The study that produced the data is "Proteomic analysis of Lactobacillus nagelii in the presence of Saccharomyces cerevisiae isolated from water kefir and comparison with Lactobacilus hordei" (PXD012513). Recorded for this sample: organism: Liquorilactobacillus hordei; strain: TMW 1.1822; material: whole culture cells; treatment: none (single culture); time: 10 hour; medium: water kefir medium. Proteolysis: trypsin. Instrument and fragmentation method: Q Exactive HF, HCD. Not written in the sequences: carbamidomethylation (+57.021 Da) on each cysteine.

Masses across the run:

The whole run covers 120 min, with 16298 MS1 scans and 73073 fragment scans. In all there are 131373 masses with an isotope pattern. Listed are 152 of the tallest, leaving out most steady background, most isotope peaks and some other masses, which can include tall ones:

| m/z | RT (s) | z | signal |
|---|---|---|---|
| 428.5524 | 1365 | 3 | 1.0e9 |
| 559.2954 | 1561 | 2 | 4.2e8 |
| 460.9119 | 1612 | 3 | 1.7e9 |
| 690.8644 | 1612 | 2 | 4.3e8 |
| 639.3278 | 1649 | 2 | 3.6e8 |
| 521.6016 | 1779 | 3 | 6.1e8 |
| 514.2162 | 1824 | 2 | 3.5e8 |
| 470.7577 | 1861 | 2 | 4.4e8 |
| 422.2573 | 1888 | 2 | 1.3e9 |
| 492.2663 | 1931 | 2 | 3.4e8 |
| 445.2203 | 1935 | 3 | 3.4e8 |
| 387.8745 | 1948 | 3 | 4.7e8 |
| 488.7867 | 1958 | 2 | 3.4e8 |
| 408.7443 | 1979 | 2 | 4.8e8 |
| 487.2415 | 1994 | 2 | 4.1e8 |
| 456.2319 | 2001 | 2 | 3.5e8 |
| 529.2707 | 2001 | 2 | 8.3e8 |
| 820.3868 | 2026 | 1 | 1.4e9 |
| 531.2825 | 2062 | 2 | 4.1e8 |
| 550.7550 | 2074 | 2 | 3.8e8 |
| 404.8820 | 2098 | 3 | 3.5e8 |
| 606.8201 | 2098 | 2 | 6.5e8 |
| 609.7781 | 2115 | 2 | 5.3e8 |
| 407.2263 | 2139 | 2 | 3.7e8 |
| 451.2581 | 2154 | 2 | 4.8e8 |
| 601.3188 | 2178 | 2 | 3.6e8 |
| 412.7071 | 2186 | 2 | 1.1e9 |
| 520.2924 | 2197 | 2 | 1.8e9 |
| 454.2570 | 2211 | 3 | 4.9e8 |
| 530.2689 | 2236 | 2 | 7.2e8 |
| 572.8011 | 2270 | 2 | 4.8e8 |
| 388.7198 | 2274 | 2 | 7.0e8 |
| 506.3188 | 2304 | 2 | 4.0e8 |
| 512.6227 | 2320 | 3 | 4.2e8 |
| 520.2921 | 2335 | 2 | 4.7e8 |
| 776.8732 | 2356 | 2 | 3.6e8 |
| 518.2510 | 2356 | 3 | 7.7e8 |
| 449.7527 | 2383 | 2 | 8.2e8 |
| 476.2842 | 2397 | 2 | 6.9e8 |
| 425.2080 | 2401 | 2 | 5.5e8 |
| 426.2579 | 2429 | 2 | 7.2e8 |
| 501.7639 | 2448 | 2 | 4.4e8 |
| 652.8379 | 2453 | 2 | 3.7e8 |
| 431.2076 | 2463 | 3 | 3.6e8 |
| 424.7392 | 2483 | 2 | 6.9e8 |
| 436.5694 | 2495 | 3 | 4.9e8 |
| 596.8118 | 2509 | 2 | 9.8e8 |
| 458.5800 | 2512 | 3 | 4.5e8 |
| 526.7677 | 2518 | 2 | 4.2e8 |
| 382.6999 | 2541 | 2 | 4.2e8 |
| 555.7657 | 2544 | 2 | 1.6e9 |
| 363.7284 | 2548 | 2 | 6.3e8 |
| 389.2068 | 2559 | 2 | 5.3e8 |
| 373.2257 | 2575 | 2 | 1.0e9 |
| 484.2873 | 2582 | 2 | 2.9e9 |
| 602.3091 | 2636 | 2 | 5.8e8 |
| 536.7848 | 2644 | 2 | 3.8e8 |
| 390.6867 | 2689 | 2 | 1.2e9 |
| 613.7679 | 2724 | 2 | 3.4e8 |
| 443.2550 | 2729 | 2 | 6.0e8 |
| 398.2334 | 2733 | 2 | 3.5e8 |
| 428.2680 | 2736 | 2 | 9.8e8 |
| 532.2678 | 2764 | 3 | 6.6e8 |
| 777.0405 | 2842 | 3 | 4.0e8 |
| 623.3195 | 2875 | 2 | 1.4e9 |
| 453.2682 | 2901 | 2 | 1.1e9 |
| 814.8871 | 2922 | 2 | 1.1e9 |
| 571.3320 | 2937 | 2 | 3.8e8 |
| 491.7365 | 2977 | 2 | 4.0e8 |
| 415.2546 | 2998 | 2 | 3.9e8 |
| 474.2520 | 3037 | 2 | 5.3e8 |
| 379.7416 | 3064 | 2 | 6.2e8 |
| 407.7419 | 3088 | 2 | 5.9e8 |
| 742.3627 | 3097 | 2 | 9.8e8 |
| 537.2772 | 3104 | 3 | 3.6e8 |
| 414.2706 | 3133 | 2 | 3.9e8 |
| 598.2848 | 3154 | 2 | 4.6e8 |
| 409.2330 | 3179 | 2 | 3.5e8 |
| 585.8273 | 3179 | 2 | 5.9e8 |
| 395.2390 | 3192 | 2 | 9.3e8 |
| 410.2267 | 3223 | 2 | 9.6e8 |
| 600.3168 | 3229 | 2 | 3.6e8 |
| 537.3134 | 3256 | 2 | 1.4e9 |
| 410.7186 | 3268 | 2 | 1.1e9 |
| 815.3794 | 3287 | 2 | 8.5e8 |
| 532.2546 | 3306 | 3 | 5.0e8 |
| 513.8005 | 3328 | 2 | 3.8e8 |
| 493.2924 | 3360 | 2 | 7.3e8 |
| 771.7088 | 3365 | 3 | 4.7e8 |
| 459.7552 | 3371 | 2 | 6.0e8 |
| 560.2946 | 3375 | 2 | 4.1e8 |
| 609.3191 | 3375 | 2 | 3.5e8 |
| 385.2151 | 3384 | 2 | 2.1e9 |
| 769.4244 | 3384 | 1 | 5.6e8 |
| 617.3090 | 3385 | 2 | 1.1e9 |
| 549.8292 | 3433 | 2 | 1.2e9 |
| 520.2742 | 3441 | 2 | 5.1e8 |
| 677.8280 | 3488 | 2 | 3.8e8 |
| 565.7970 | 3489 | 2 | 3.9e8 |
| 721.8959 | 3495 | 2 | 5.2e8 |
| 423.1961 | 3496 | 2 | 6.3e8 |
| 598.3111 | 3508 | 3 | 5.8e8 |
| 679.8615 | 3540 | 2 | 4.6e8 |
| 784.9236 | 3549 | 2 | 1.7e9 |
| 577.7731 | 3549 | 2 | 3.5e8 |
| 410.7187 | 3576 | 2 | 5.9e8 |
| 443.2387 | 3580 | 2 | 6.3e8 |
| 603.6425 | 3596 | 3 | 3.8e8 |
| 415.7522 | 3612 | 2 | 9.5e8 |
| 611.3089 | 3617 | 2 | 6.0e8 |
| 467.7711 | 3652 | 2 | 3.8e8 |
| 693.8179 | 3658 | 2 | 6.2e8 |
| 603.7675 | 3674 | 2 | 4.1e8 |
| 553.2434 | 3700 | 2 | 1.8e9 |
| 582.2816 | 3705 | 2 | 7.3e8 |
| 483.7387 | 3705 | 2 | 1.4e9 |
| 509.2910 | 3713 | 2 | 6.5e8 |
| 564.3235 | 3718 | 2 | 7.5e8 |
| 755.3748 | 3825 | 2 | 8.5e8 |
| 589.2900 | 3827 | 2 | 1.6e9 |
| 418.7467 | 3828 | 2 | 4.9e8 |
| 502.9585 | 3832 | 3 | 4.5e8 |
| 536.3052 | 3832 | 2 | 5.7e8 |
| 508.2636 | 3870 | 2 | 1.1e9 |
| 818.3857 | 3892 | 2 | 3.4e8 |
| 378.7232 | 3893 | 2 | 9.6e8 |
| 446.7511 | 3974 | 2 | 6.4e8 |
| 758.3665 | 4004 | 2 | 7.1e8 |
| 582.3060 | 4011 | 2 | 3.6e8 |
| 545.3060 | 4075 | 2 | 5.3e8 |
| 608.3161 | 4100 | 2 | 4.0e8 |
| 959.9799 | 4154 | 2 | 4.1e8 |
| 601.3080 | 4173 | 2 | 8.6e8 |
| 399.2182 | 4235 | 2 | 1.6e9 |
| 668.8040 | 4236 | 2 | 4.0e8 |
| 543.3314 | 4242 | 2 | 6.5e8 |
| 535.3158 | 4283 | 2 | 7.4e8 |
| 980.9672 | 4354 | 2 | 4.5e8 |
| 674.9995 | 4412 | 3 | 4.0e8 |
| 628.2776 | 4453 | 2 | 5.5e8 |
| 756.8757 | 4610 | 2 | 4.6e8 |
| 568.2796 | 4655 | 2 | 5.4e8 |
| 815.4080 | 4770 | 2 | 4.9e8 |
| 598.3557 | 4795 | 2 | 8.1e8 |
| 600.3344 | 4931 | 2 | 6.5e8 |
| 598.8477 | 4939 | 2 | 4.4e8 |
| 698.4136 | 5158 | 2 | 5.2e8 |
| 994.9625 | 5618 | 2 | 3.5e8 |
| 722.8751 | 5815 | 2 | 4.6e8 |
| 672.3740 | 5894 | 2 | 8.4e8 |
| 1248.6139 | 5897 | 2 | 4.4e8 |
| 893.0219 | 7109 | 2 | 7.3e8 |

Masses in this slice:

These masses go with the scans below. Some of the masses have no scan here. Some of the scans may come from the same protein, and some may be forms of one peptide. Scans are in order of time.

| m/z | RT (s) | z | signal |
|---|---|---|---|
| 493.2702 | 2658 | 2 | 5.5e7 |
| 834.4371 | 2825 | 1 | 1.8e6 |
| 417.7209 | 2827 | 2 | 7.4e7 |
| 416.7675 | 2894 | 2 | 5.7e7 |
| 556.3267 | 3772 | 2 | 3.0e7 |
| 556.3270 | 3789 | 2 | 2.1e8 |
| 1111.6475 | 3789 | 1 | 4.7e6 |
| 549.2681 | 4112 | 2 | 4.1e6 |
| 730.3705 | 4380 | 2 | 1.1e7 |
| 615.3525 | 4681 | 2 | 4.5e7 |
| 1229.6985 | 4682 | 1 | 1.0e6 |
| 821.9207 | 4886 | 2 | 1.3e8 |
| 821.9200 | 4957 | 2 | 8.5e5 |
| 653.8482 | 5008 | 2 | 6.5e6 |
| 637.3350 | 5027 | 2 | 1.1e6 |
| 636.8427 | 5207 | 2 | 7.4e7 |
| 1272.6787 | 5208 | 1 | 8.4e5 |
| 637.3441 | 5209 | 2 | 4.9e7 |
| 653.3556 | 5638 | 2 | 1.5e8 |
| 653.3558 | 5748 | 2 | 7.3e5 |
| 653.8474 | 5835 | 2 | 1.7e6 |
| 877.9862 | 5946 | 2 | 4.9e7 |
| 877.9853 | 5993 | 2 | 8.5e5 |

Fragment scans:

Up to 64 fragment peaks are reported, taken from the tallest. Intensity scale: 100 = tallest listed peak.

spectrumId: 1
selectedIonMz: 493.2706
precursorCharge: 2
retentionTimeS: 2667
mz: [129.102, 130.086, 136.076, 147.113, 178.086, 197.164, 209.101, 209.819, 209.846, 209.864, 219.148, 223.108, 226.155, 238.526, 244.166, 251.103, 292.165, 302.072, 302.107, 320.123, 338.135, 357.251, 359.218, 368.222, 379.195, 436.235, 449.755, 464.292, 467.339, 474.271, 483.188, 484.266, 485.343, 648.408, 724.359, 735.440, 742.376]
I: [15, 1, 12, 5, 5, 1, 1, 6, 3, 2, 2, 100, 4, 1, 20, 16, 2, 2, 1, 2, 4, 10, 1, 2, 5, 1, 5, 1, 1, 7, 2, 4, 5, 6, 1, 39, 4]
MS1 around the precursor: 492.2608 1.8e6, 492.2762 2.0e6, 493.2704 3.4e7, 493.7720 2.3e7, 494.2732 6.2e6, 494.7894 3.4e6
What it could be:
  SYSYKLPK [99%]
Protein: Large ribosomal subunit protein uL4 (rplD, A0A3Q8CC56, Liquorilactobacillus hordei)
Ion assignments:
- a2, 223.108
- y6, 735.440
- y2, 244.166
- b2, 251.103
- y1-H2O, 129.102
- imm(Y), 136.076
- y3, 357.251
- y5, 648.408
- y7^2, 449.755
- SYK internal, 379.195
- y4, 485.343
- y1, 147.113
- y2-H2O, 226.155
- precursor-H2O^2, 484.266
- b3, 338.135
- b6, 742.376
- y6^2, 368.222
- YK internal, 292.165
- b3-H2O, 320.123
- b4-H2O, 483.188
- y1-NH3, 130.086
- y6-H2O^2, 359.218

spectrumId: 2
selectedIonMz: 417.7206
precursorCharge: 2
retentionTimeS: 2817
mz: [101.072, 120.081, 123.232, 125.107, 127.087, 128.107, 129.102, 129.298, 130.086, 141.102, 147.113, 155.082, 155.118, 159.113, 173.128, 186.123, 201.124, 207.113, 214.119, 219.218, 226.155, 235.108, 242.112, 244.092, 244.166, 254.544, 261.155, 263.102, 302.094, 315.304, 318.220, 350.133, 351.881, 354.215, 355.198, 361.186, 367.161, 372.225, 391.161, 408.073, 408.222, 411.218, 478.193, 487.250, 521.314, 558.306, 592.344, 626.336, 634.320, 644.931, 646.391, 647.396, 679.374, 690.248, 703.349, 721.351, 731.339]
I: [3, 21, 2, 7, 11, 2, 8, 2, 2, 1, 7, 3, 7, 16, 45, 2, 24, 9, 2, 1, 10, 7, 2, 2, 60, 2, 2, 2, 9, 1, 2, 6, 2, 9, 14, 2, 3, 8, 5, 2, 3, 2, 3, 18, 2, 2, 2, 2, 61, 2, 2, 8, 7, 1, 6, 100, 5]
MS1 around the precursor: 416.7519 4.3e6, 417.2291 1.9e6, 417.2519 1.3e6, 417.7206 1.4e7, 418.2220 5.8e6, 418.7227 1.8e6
What it could be:
  LSFDQPK [99%]
Protein: Large ribosomal subunit protein uL4 (rplD, A0A3Q8CC56, Liquorilactobacillus hordei)
Ion assignments:
- y6, 721.351
- y5, 634.320
- y2, 244.166
- a2, 173.128
- b2, 201.124
- imm(F), 120.081
- y4, 487.250
- y3-NH3, 355.198
- y2-H2O, 226.155
- SF-CO internal, 207.113
- y3-H2O, 354.215
- y1-H2O, 129.102
- y3, 372.225
- SF internal, 235.108
- y1, 147.113
- SFD internal, 350.133
- FDQ internal, 391.161
- SFDQ internal, 478.193
- imm(Q), 101.072
- DQ internal, 244.092
- FD internal, 263.102
- y1-NH3, 130.086

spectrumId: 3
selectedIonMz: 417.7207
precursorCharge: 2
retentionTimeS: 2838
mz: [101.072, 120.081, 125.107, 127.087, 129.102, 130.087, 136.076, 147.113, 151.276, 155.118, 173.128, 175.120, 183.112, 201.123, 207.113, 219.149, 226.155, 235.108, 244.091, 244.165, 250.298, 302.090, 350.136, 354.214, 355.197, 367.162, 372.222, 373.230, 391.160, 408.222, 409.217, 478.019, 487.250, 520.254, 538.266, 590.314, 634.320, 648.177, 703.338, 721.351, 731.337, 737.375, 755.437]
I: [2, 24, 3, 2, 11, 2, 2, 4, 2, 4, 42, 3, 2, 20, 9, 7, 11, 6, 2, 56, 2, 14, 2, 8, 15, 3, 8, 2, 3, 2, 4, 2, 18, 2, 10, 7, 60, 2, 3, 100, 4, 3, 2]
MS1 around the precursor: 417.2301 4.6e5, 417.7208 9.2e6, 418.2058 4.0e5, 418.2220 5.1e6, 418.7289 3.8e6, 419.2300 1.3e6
Same precursor as scan 2 and at about the same time. Recurring here: that scan's b2, y1, y2, y3, y4, y5 and y6.
What it could be:
  LSFDQPK [99%]
Protein: Large ribosomal subunit protein uL4 (rplD, A0A3Q8CC56, Liquorilactobacillus hordei)
Ion assignments:
- y6, 721.351
- y5, 634.320
- y2, 244.165
- a2, 173.128
- imm(F), 120.081
- b2, 201.123
- y4, 487.250
- y3-NH3, 355.197
- y1-H2O, 129.102
- y2-H2O, 226.155
- SF-CO internal, 207.113
- y3, 372.222
- y3-H2O, 354.214
- SF internal, 235.108
- y1, 147.113
- y6-H2O, 703.338
- FDQ internal, 391.160
- b2-H2O, 183.112
- imm(Q), 101.072
- DQ internal, 244.091
- SFD internal, 350.136
- y1-NH3, 130.087

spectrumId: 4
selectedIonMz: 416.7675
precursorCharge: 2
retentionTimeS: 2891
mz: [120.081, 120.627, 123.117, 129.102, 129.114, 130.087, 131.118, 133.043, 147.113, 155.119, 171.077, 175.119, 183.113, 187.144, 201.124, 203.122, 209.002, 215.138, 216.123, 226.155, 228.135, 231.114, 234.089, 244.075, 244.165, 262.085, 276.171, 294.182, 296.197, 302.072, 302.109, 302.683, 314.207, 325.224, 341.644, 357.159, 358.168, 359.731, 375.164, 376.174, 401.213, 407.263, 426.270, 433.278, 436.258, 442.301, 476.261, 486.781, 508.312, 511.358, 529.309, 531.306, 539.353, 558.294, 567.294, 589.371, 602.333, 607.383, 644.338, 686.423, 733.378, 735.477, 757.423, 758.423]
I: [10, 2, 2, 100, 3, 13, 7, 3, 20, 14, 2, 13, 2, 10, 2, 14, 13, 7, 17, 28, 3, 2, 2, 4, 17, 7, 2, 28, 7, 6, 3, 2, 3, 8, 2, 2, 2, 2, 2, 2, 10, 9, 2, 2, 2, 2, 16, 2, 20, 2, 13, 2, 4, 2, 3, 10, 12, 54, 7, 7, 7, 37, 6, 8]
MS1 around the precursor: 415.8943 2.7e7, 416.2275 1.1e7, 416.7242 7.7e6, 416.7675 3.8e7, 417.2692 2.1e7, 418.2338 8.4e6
What it could be:
  PKVTLFK [99%]
Protein: Large ribosomal subunit protein uL4 (rplD, A0A3Q8CC56, Liquorilactobacillus hordei)
Ion assignments:
- y1-H2O, 129.102
- y5, 607.383
- y6, 735.477
- b2, 226.155
- y2, 294.182
- y1, 147.113
- y4, 508.312
- y1-NH3, 130.087
- TL-CO internal, 187.144
- imm(F), 120.081
- y5-H2O, 589.371
- y3, 407.263
- b3, 325.224
- VTL-H2O internal, 296.197
- b6, 686.423
- TL internal, 215.138
- b5, 539.353
- VTL internal, 314.207
- KVTL internal, 442.301
- y2-H2O, 276.171
- VT internal, 201.124
- y6-NH3^2, 359.731
- VT-H2O internal, 183.113
- a5, 511.358
- b4, 426.270
Probable second peptide in the scan: ICTLLDKPER [z=3] - y1 175.119, y3 401.213, y4 529.309, y5 644.338, y6 757.423

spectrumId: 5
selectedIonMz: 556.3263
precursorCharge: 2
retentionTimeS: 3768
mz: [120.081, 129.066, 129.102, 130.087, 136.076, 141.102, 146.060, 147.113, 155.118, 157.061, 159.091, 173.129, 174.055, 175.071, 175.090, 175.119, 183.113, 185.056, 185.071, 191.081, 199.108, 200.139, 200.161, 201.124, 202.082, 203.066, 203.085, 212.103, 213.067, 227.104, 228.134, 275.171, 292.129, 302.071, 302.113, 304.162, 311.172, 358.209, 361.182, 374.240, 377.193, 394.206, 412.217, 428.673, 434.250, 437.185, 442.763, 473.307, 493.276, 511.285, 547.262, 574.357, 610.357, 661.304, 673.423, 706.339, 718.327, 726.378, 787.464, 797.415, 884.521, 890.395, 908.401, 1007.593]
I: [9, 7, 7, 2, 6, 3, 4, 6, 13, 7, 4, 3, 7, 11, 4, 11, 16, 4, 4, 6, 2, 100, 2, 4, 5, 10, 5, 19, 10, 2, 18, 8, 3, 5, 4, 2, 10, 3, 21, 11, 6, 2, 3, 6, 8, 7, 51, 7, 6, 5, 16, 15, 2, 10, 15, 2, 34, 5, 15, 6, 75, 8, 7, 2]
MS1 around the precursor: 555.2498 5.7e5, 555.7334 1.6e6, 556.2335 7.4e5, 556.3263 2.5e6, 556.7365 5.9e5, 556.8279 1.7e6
What it could be:
  NLPNVTVVGAK [99%]
Protein: Large ribosomal subunit protein uL4 (rplD, A0A3Q8CC56, Liquorilactobacillus hordei)
Ion assignments:
- a2, 200.139
- y9, 884.521
- y9^2, 442.763
- PN internal, 212.103
- b2, 228.134
- y7, 673.423
- y8, 787.464
- y6, 574.357
- y4, 374.240
- PNV internal, 311.172
- y9-NH3^2, 434.250
- y3, 275.171
- y5, 473.307
- GA internal, 129.066
- y1-H2O, 129.102
- y1, 147.113
- PNVTV internal, 511.285
- y2-NH3, 201.124
- PNVT internal, 412.217
- y1-NH3, 130.087
- PNVTVV internal, 610.357

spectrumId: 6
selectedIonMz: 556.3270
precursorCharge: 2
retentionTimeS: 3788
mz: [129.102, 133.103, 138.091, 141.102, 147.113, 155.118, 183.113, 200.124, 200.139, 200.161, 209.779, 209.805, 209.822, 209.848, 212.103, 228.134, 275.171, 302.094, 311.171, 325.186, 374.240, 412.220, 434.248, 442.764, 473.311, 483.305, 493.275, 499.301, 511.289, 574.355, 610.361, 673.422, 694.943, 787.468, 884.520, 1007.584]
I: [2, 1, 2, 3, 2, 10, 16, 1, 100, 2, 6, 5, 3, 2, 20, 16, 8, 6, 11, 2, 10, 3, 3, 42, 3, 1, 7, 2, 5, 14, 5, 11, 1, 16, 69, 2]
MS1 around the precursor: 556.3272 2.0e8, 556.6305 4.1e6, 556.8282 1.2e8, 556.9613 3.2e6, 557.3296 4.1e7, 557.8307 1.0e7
The same precursor as scan 5 and at about the same time. Shared peaks include that scan's y3, y4, y5, y6, y7, y8, y9 and y9^2.
What it could be:
  NLPNVTVVGAK [99%]
Protein: Large ribosomal subunit protein uL4 (rplD, A0A3Q8CC56, Liquorilactobacillus hordei)
Ion assignments:
- a2, 200.139
- y9, 884.520
- y9^2, 442.764
- PN internal, 212.103
- y8, 787.468
- b2, 228.134
- y6, 574.355
- y7, 673.422
- PNV internal, 311.171
- y4, 374.240
- y3, 275.171
- PNVTV internal, 511.289
- y9-NH3^2, 434.248
- PNVT internal, 412.220
- y5, 473.311
- y1, 147.113
- b3, 325.186
- y1-H2O, 129.102
- y10^2, 499.301

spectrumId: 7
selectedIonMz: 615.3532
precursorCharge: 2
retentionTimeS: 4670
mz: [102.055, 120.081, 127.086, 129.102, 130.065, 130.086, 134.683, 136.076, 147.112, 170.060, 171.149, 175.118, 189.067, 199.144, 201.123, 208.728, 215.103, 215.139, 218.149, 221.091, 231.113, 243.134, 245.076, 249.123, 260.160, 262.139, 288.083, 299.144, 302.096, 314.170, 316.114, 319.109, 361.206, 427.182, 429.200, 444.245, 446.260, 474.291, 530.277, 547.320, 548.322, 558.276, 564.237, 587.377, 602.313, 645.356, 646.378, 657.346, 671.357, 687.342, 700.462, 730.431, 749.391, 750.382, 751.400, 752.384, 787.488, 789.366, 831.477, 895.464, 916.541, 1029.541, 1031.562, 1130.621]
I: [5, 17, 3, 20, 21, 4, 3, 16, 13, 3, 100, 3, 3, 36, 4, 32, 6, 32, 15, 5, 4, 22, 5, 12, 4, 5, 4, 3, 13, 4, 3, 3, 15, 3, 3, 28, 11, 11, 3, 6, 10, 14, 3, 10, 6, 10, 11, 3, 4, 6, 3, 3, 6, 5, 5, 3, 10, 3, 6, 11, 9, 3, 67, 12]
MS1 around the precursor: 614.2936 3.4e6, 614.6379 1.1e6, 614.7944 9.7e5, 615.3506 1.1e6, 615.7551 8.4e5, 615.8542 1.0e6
What it could be:
  VVDESLLIVDK [99%]
Protein: Large ribosomal subunit protein uL4 (rplD, A0A3Q8CC56, Liquorilactobacillus hordei)
Ion assignments:
- a2, 171.149
- y9, 1031.562
- b2, 199.144
- y1-H2O, 129.102
- y3, 361.206
- y1, 147.112
- y10, 1130.621
- y4, 474.291
- y5, 587.377
- y7, 787.488
- y8, 916.541
- VD internal, 215.103
- DE internal, 245.076
- y2, 262.139
- imm(E), 102.055
- SL internal, 201.123
- y1-NH3, 130.086
- b3, 314.170
- y6, 700.462

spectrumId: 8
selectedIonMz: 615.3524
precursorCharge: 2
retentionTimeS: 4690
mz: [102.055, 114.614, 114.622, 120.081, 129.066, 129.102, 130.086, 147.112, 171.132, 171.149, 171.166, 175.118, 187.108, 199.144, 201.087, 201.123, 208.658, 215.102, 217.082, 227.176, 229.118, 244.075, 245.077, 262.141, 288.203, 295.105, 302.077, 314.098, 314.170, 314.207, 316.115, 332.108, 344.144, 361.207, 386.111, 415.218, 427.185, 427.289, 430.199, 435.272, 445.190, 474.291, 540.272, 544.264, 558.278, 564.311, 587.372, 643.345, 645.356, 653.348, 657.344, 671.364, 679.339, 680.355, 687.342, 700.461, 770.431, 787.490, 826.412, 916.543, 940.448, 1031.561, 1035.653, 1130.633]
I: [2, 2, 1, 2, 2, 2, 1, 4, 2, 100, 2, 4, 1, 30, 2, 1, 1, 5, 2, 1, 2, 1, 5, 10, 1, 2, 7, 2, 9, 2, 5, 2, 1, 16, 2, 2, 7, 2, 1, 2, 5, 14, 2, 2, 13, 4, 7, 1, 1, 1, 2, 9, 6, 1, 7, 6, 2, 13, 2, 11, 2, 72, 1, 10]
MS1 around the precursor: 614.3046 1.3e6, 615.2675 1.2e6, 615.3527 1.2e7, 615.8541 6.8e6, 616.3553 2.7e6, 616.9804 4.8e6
Same precursor as scan 7 and at about the same time. Shared peaks include scan 7's y3, y4, y5, y6, y7, y8, y9 and y10.
What it could be:
  VVDESLLIVDK [99%]
Protein: Large ribosomal subunit protein uL4 (rplD, A0A3Q8CC56, Liquorilactobacillus hordei)
Ion assignments:
- a2, 171.149
- y9, 1031.561
- b2, 199.144
- y3, 361.207
- y4, 474.291
- y7, 787.490
- y8, 916.543
- y10, 1130.633
- y2, 262.141
- b3, 314.170
- y5, 587.372
- y6, 700.461
- DE internal, 245.077
- VD internal, 215.102
- DESL internal, 445.190
- y1, 147.112
- y1-H2O, 129.102
- SLL internal, 314.207
- DES internal, 332.108
- ES internal, 217.082
- SLLI internal, 427.289
- imm(E), 102.055
- DES-H2O internal, 314.098
- SL internal, 201.123
- LL internal, 227.176
- y1-NH3, 130.086
- VDE internal, 344.144
- VD-CO internal, 187.108
Probable second peptide in the scan: ECNFDEFIR [z=2] - y1 175.118, y2 288.203, y3 435.272, y4 564.311, y5 679.339, y6 826.412, y7 940.448

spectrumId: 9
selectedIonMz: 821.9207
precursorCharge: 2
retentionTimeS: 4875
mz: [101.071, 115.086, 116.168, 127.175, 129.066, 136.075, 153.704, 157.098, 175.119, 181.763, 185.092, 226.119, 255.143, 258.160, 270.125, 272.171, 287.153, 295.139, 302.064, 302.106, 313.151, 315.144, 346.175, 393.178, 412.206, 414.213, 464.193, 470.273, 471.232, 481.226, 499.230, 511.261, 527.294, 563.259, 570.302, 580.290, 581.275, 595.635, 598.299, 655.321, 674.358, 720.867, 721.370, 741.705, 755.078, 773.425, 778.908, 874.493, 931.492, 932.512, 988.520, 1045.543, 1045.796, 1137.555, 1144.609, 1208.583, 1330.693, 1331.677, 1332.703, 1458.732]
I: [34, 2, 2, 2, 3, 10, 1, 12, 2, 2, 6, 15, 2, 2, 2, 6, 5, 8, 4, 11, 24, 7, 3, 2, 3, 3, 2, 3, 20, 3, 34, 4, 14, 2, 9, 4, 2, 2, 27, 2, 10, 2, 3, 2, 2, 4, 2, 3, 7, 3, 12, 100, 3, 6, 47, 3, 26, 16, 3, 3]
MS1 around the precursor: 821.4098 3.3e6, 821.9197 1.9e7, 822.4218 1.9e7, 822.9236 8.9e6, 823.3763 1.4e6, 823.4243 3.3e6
What it could be:
  SPQWVGGGTVFGPTPR [99%]
Protein: Large ribosomal subunit protein uL4 (rplD, A0A3Q8CC56, Liquorilactobacillus hordei)
Ion assignments:
- y11, 1045.543
- y12, 1144.609
- b4, 499.230
- imm(Q), 101.071
- b5, 598.299
- y13, 1330.693
- b3, 313.151
- a4, 471.232
- PQ internal, 226.119
- y5, 527.294
- y10, 988.520
- a2, 157.098
- y6, 674.358
- a5, 570.302
- b3-H2O, 295.139
- y9, 931.492
- QW internal, 315.144
- b2, 185.092
- y2, 272.171
- QW-CO internal, 287.153
- b5-H2O, 580.290
- y7, 773.425
- y4, 470.273
- b4-H2O, 481.226
- QWV internal, 414.213
- y14, 1458.732
- y14-NH3^2, 721.370
- b6, 655.321
- b5-NH3, 581.275
- y14-H2O^2, 720.867
- y2-NH3, 255.143
- y1, 175.119

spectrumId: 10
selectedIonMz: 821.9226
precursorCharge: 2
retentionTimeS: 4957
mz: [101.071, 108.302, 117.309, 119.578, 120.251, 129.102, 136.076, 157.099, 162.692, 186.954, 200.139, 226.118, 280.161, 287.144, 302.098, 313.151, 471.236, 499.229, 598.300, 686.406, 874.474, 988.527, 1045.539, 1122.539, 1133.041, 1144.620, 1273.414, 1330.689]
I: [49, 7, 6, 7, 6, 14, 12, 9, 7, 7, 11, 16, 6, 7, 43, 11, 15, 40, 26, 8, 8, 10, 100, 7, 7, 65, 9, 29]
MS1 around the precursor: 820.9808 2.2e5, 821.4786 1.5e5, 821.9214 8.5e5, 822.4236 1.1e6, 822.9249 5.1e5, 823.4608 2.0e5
Same precursor as scan 9. The peaks in common include scan 9's b3, b4, b5, y10, y11, y12 and y13.
What it could be:
  SPQWVGGGTVFGPTPR [90%]
Protein: Large ribosomal subunit protein uL4 (rplD, A0A3Q8CC56, Liquorilactobacillus hordei)
Ion assignments:
- y11, 1045.539
- y12, 1144.620
- imm(Q), 101.071
- b4, 499.229
- y13, 1330.689
- b5, 598.300
- PQ internal, 226.118
- a4, 471.236
- b3, 313.151
- y10, 988.527
- a2, 157.099
- y8, 874.474

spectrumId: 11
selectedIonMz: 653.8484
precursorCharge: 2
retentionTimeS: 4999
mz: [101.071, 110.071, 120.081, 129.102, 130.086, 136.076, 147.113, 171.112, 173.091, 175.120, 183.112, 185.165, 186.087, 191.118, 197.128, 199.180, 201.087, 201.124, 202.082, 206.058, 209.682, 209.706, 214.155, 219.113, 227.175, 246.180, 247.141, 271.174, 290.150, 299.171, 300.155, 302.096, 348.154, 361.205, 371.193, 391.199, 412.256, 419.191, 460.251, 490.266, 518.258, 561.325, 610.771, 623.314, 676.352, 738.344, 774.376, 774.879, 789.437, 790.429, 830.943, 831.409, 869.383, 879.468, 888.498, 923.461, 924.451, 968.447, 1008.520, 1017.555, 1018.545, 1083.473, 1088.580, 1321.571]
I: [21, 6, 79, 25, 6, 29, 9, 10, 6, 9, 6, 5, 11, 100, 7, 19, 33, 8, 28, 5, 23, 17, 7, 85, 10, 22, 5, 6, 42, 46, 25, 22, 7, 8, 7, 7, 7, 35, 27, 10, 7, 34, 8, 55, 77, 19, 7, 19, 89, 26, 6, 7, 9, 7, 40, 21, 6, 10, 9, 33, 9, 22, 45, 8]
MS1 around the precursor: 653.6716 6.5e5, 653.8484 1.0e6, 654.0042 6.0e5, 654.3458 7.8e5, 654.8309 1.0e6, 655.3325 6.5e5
What it could be:
  AFAEVLN[+0.9840]SLDVK [99%]
Protein: Large ribosomal subunit protein uL4 (rplD, A0A3Q8CC56, Liquorilactobacillus hordei)
Ion assignments:
- a2, 191.118
- y7, 789.437
- b2, 219.113
- imm(F), 120.081
- y6, 676.352
- y10, 1088.580
- b3, 290.150
- y8, 888.498
- b4, 419.191
- y5, 561.325
- AE internal, 201.087
- y9, 1017.555
- AEV internal, 300.155
- y1-H2O, 129.102
- y2, 246.180
- a5, 490.266
- y1, 147.113
- y3, 361.205
- SL internal, 201.124
- b5, 518.258
- a4, 391.199
- FAE internal, 348.154
- AE-CO internal, 173.091
- SL-H2O internal, 183.112
- y1-NH3, 130.086

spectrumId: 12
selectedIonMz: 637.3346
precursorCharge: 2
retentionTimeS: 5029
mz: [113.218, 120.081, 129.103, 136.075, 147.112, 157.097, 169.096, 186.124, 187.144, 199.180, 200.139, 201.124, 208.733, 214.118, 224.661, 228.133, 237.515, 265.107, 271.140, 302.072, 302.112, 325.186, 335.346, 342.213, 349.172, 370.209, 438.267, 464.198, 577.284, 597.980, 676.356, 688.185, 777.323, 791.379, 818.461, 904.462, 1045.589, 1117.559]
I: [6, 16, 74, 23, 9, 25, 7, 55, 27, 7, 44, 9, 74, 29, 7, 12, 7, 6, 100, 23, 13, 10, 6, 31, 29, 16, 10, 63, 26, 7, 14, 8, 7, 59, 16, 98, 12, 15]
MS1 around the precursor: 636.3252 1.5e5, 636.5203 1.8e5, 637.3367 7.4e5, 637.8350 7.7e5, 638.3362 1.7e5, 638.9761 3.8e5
What it could be:
  GVNVLDVIN[+0.9840]SDK [99%]
Protein: Large ribosomal subunit protein uL4 (rplD, A0A3Q8CC56, Liquorilactobacillus hordei)
Ion assignments:
- b3, 271.140
- y8, 904.462
- a2, 129.103
- y4, 464.198
- y7, 791.379
- VN-CO internal, 186.124
- a4, 342.213
- VN internal, 214.118
- y3, 349.172
- y5, 577.284
- b2, 157.097
- b4, 370.209
- y6, 676.356
- y1, 147.112

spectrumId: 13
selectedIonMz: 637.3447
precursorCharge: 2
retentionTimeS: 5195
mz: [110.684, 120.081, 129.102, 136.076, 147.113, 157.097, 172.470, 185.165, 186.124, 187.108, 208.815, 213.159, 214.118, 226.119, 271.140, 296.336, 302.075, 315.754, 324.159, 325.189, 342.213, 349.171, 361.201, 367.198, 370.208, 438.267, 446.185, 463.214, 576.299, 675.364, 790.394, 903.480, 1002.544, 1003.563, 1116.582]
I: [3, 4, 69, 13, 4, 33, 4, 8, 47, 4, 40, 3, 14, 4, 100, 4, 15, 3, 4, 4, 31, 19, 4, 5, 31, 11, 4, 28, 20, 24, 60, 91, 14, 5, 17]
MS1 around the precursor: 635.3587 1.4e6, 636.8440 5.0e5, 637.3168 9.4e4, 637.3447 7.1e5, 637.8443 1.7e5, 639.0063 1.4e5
What it could be:
  GVNVLDVINSDK picked at isotope +1 [99%]
Protein: Large ribosomal subunit protein uL4 (rplD, A0A3Q8CC56, Liquorilactobacillus hordei)
Ion assignments:
- b3, 271.140
- y8, 903.480
- a2, 129.102
- y7, 790.394
- VN-CO internal, 186.124
- b2, 157.097
- b4, 370.208
- a4, 342.213
- y4, 463.214
- y6, 675.364
- y5, 576.299
- y3, 349.171
- y10, 1116.582
- VN internal, 214.118
- y9, 1002.544
- VL-CO internal, 185.165
- y1, 147.113
- y4-NH3, 446.185
- VL internal, 213.159

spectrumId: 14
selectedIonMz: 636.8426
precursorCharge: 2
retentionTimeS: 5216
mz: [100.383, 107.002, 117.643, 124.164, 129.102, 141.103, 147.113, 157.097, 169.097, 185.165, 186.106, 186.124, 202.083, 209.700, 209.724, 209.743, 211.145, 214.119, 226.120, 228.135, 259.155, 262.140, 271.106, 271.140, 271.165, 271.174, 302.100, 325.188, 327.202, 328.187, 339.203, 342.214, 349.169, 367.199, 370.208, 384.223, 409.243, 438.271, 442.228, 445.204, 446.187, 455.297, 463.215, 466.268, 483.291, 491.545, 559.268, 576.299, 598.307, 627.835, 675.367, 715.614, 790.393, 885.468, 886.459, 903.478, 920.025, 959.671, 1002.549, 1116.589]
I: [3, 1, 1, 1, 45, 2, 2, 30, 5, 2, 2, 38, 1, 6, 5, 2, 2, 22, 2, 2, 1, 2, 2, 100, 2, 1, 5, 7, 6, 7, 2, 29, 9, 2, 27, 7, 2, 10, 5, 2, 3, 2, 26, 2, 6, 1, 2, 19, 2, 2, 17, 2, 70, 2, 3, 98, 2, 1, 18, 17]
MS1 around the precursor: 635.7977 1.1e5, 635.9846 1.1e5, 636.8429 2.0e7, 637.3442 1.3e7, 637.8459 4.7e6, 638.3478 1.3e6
Compared with scan 12, the neutral mass is about 0.98 Da lighter. The peaks in common include scan 12's b2, b3, b4, y1 and y3. Moved by the same mass: scan 12's y4 to 463.215, y5 to 576.299, y6 to 675.367, y7 to 790.393, y8 to 903.478.
What it could be:
  GVNVLDVINSDK [99%]
Protein: Large ribosomal subunit protein uL4 (rplD, A0A3Q8CC56, Liquorilactobacillus hordei)
Ion assignments:
- b3, 271.140
- y8, 903.478
- y7, 790.393
- a2, 129.102
- VN-CO internal, 186.124
- b2, 157.097
- a4, 342.214
- b4, 370.208
- y4, 463.215
- VN internal, 214.119
- y5, 576.299
- y9, 1002.549
- y10, 1116.589
- y6, 675.367
- y3, 349.169
- VLD internal, 328.187
- NVL internal, 327.202
- b5, 483.291
- NVLD internal, 442.228
- y8-NH3, 886.459
- y4-NH3, 446.187
- precursor-H2O^2, 627.835
- y5-NH3, 559.268
- y2, 262.140
- a5, 455.297
- y4-H2O, 445.204
- IN internal, 228.135
- y1, 147.113
- y8-H2O, 885.468
- b5-NH3, 466.268
- NS internal, 202.083

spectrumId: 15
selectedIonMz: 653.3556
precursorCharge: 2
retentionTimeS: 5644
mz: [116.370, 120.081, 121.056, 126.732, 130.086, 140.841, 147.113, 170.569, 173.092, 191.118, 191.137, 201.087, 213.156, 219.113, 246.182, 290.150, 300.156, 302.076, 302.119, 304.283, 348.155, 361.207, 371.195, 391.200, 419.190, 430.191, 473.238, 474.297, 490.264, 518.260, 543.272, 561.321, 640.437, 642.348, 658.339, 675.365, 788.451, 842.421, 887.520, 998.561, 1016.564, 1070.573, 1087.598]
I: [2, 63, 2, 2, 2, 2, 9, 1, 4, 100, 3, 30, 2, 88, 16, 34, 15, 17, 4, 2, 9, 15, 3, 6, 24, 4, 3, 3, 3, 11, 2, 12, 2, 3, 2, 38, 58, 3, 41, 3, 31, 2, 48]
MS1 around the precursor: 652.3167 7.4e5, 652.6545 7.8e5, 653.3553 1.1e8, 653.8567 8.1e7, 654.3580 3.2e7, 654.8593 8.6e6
Relative to scan 11, this peptide measures about 0.99 Da lighter. Shared peaks include scan 11's b2, b3, b4, b5, y1, y2, y3 and y5. Shifted by that mass: that scan's y6 to 675.365, y7 to 788.451, y8 to 887.520, y9 to 1016.564, y10 to 1087.598.
What it could be:
  AFAEVLNSLDVK [99%]
Protein: Large ribosomal subunit protein uL4 (rplD, A0A3Q8CC56, Liquorilactobacillus hordei)
Ion assignments:
- a2, 191.118
- b2, 219.113
- imm(F), 120.081
- y7, 788.451
- y10, 1087.598
- y8, 887.520
- y6, 675.365
- b3, 290.150
- y9, 1016.564
- AE internal, 201.087
- b4, 419.190
- y2, 246.182
- AEV internal, 300.156
- y3, 361.207
- y5, 561.321
- b5, 518.260
- FAE internal, 348.155
- y1, 147.113
- a4, 391.200
- NSLD internal, 430.191
- AE-CO internal, 173.092
- y4, 474.297
- a5, 490.264
- y9-H2O, 998.561
- y10-NH3, 1070.573
- y6-NH3, 658.339
- y1-NH3, 130.086

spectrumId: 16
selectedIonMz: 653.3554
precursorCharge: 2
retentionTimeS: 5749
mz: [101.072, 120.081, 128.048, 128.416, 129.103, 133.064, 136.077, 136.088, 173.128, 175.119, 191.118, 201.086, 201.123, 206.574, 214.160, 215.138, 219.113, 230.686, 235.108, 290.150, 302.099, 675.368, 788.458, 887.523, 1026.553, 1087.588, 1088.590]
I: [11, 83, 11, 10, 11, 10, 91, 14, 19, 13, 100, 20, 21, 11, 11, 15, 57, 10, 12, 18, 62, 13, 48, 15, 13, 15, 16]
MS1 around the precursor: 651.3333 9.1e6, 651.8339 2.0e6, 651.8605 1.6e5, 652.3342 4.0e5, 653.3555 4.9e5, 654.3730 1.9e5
Same precursor as scan 15, but 2 min later. The peaks in common include that scan's b2, b3, y6, y7, y8 and y10.
What it could be:
  AFAEVLNSLDVK [90%]
Protein: Large ribosomal subunit protein uL4 (rplD, A0A3Q8CC56, Liquorilactobacillus hordei)
Ion assignments:
- a2, 191.118
- imm(F), 120.081
- b2, 219.113
- y7, 788.458
- SL internal, 201.123
- AE internal, 201.086
- SL-CO internal, 173.128
- b3, 290.150
- y10 isotope, 1088.590
- y10, 1087.588
- y8, 887.523
- y6, 675.368
- y1-H2O, 129.103

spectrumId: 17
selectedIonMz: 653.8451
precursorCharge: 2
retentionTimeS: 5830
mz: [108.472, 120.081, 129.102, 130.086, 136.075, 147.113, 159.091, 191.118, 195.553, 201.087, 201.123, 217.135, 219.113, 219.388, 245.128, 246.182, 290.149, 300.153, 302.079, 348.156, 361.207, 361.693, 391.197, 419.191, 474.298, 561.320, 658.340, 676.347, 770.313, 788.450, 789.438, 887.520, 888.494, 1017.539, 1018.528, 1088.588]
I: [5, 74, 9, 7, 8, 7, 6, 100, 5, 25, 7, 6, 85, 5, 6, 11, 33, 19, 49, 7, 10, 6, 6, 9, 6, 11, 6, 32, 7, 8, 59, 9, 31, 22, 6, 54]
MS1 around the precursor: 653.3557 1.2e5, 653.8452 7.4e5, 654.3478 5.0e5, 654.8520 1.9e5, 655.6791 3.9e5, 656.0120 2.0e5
The same precursor as scan 11, but 14 min later. Shared peaks include scan 11's y2, y3, y5, y6, y7, y8, y9 and y10.
What it could be:
  AFAEVLN[+0.9840]SLDVK [99%]
Protein: Large ribosomal subunit protein uL4 (rplD, A0A3Q8CC56, Liquorilactobacillus hordei)
Ion assignments:
- a2, 191.118
- b2, 219.113
- imm(F), 120.081
- y7, 789.438
- y10, 1088.588
- b3, 290.149
- y6, 676.347
- y8, 888.494
- AE internal, 201.087
- y9, 1017.539
- AEV internal, 300.153
- y2, 246.182
- y5, 561.320
- y3, 361.207
- y1-H2O, 129.102
- b4, 419.191
- FAE internal, 348.156
- y1-NH3, 130.086
- y1, 147.113
- SL internal, 201.123
- a4, 391.197
- y4, 474.298
- y6-H2O, 658.340

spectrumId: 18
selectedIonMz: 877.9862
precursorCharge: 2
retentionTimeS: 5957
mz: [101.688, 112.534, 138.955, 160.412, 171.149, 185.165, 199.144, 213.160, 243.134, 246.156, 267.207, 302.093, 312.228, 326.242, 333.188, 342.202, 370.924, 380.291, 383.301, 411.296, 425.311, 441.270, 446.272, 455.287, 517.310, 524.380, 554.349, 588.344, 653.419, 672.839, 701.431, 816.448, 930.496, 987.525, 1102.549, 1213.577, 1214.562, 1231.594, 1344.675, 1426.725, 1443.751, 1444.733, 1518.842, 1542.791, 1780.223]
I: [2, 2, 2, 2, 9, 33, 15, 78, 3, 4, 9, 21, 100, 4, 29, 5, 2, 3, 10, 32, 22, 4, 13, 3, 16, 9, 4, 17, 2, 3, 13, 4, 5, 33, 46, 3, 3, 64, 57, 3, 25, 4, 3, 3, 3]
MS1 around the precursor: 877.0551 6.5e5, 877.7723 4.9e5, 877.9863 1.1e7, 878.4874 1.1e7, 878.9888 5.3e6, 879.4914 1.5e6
What it could be:
  VLVVLEDGNDLAALSAR [99%]
Protein: Large ribosomal subunit protein uL4 (rplD, A0A3Q8CC56, Liquorilactobacillus hordei)
Ion assignments:
- b3, 312.228
- b2, 213.160
- y12, 1231.594
- y13, 1344.675
- y11, 1102.549
- y10, 987.525
- a2, 185.165
- b4, 411.296
- y3, 333.188
- y14, 1443.751
- LVVL internal, 425.311
- y6, 588.344
- y5, 517.310
- VV internal, 199.144
- y4, 446.272
- y7, 701.431
- a4, 383.301
- VV-CO internal, 171.149
- b5, 524.380
- y9, 930.496
- VLE internal, 342.202
- y8, 816.448
- VVLE internal, 441.270
- y2, 246.156
- y12-H2O, 1213.577
- y14-NH3, 1426.725
- y12-NH3, 1214.562
- LE internal, 243.134
- y13^2, 672.839
- b6, 653.419

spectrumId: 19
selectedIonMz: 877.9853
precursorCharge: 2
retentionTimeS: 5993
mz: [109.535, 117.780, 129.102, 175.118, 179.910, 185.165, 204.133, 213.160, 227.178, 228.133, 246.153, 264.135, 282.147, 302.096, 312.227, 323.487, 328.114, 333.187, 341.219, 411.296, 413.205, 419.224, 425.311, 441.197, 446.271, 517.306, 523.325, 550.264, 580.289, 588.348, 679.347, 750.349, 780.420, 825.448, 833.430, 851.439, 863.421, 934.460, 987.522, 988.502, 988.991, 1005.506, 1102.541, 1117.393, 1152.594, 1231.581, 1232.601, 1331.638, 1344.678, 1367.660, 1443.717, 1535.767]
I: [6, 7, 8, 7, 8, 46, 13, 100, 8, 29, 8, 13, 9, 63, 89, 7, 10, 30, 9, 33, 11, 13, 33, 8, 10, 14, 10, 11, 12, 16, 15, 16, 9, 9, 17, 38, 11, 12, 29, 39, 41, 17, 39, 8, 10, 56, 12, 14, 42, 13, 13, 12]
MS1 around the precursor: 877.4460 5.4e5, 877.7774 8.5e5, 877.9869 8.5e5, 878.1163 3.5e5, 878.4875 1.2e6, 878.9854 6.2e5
The same precursor as scan 18. Recurring here: that scan's y3, y4, y5, y6, y10, y11, y12 and y13.
What it could be:
  VLVVLEDGNDLAALSAR [99%]
Protein: Large ribosomal subunit protein uL4 (rplD, A0A3Q8CC56, Liquorilactobacillus hordei)
Ion assignments:
- b2, 213.160
- b3, 312.227
- EDG internal, 302.096
- y12, 1231.581
- a2, 185.165
- y13, 1344.678
- y11, 1102.541
- LVVL internal, 425.311
- b4, 411.296
- y3, 333.187
- y10, 987.522
- y6, 588.348
- y5, 517.306
- y14, 1443.717
- y4, 446.271
- y2, 246.153
- y1, 175.118

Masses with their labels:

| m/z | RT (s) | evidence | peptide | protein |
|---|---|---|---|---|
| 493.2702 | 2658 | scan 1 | SYSYKLPK | rplD |
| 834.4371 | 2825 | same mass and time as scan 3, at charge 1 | LSFDQPK | rplD |
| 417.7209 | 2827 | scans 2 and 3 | LSFDQPK | rplD |
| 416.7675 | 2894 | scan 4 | PKVTLFK | rplD |
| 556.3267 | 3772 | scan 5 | NLPNVTVVGAK | rplD |
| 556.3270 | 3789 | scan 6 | NLPNVTVVGAK | rplD |
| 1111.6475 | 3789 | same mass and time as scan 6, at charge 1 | NLPNVTVVGAK | rplD |
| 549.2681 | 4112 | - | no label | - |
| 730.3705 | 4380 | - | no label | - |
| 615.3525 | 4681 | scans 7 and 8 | VVDESLLIVDK | rplD |
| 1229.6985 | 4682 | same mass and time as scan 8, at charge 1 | VVDESLLIVDK | rplD |
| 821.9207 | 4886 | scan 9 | SPQWVGGGTVFGPTPR | rplD |
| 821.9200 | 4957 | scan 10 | SPQWVGGGTVFGPTPR | rplD |
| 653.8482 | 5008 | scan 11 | AFAEVLN[+0.9840]SLDVK | rplD |
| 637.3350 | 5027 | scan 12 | GVNVLDVIN[+0.9840]SDK | rplD |
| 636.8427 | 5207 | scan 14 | GVNVLDVINSDK | rplD |
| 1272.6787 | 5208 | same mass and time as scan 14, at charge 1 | GVNVLDVINSDK | rplD |
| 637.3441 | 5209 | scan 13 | GVNVLDVINSDK picked at isotope +1 | rplD |
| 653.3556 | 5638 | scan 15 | AFAEVLNSLDVK | rplD |
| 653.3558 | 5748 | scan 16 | AFAEVLNSLDVK | rplD |
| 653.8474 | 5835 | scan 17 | AFAEVLN[+0.9840]SLDVK | rplD |
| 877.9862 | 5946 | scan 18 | VLVVLEDGNDLAALSAR | rplD |
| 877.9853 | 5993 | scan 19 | VLVVLEDGNDLAALSAR | rplD |

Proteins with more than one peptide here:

- Scans 1, 2, 3, 4, 5, 6, 7, 8, 9, 10, 11, 12, 13, 14, 15, 16, 17, 18 and 19: 9 peptides of Large ribosomal subunit protein uL4 (rplD, A0A3Q8CC56, Liquorilactobacillus hordei). These scans cover residues 2-8, 80-103, 118-135, 138-149 and 152-191 of its 207 residues.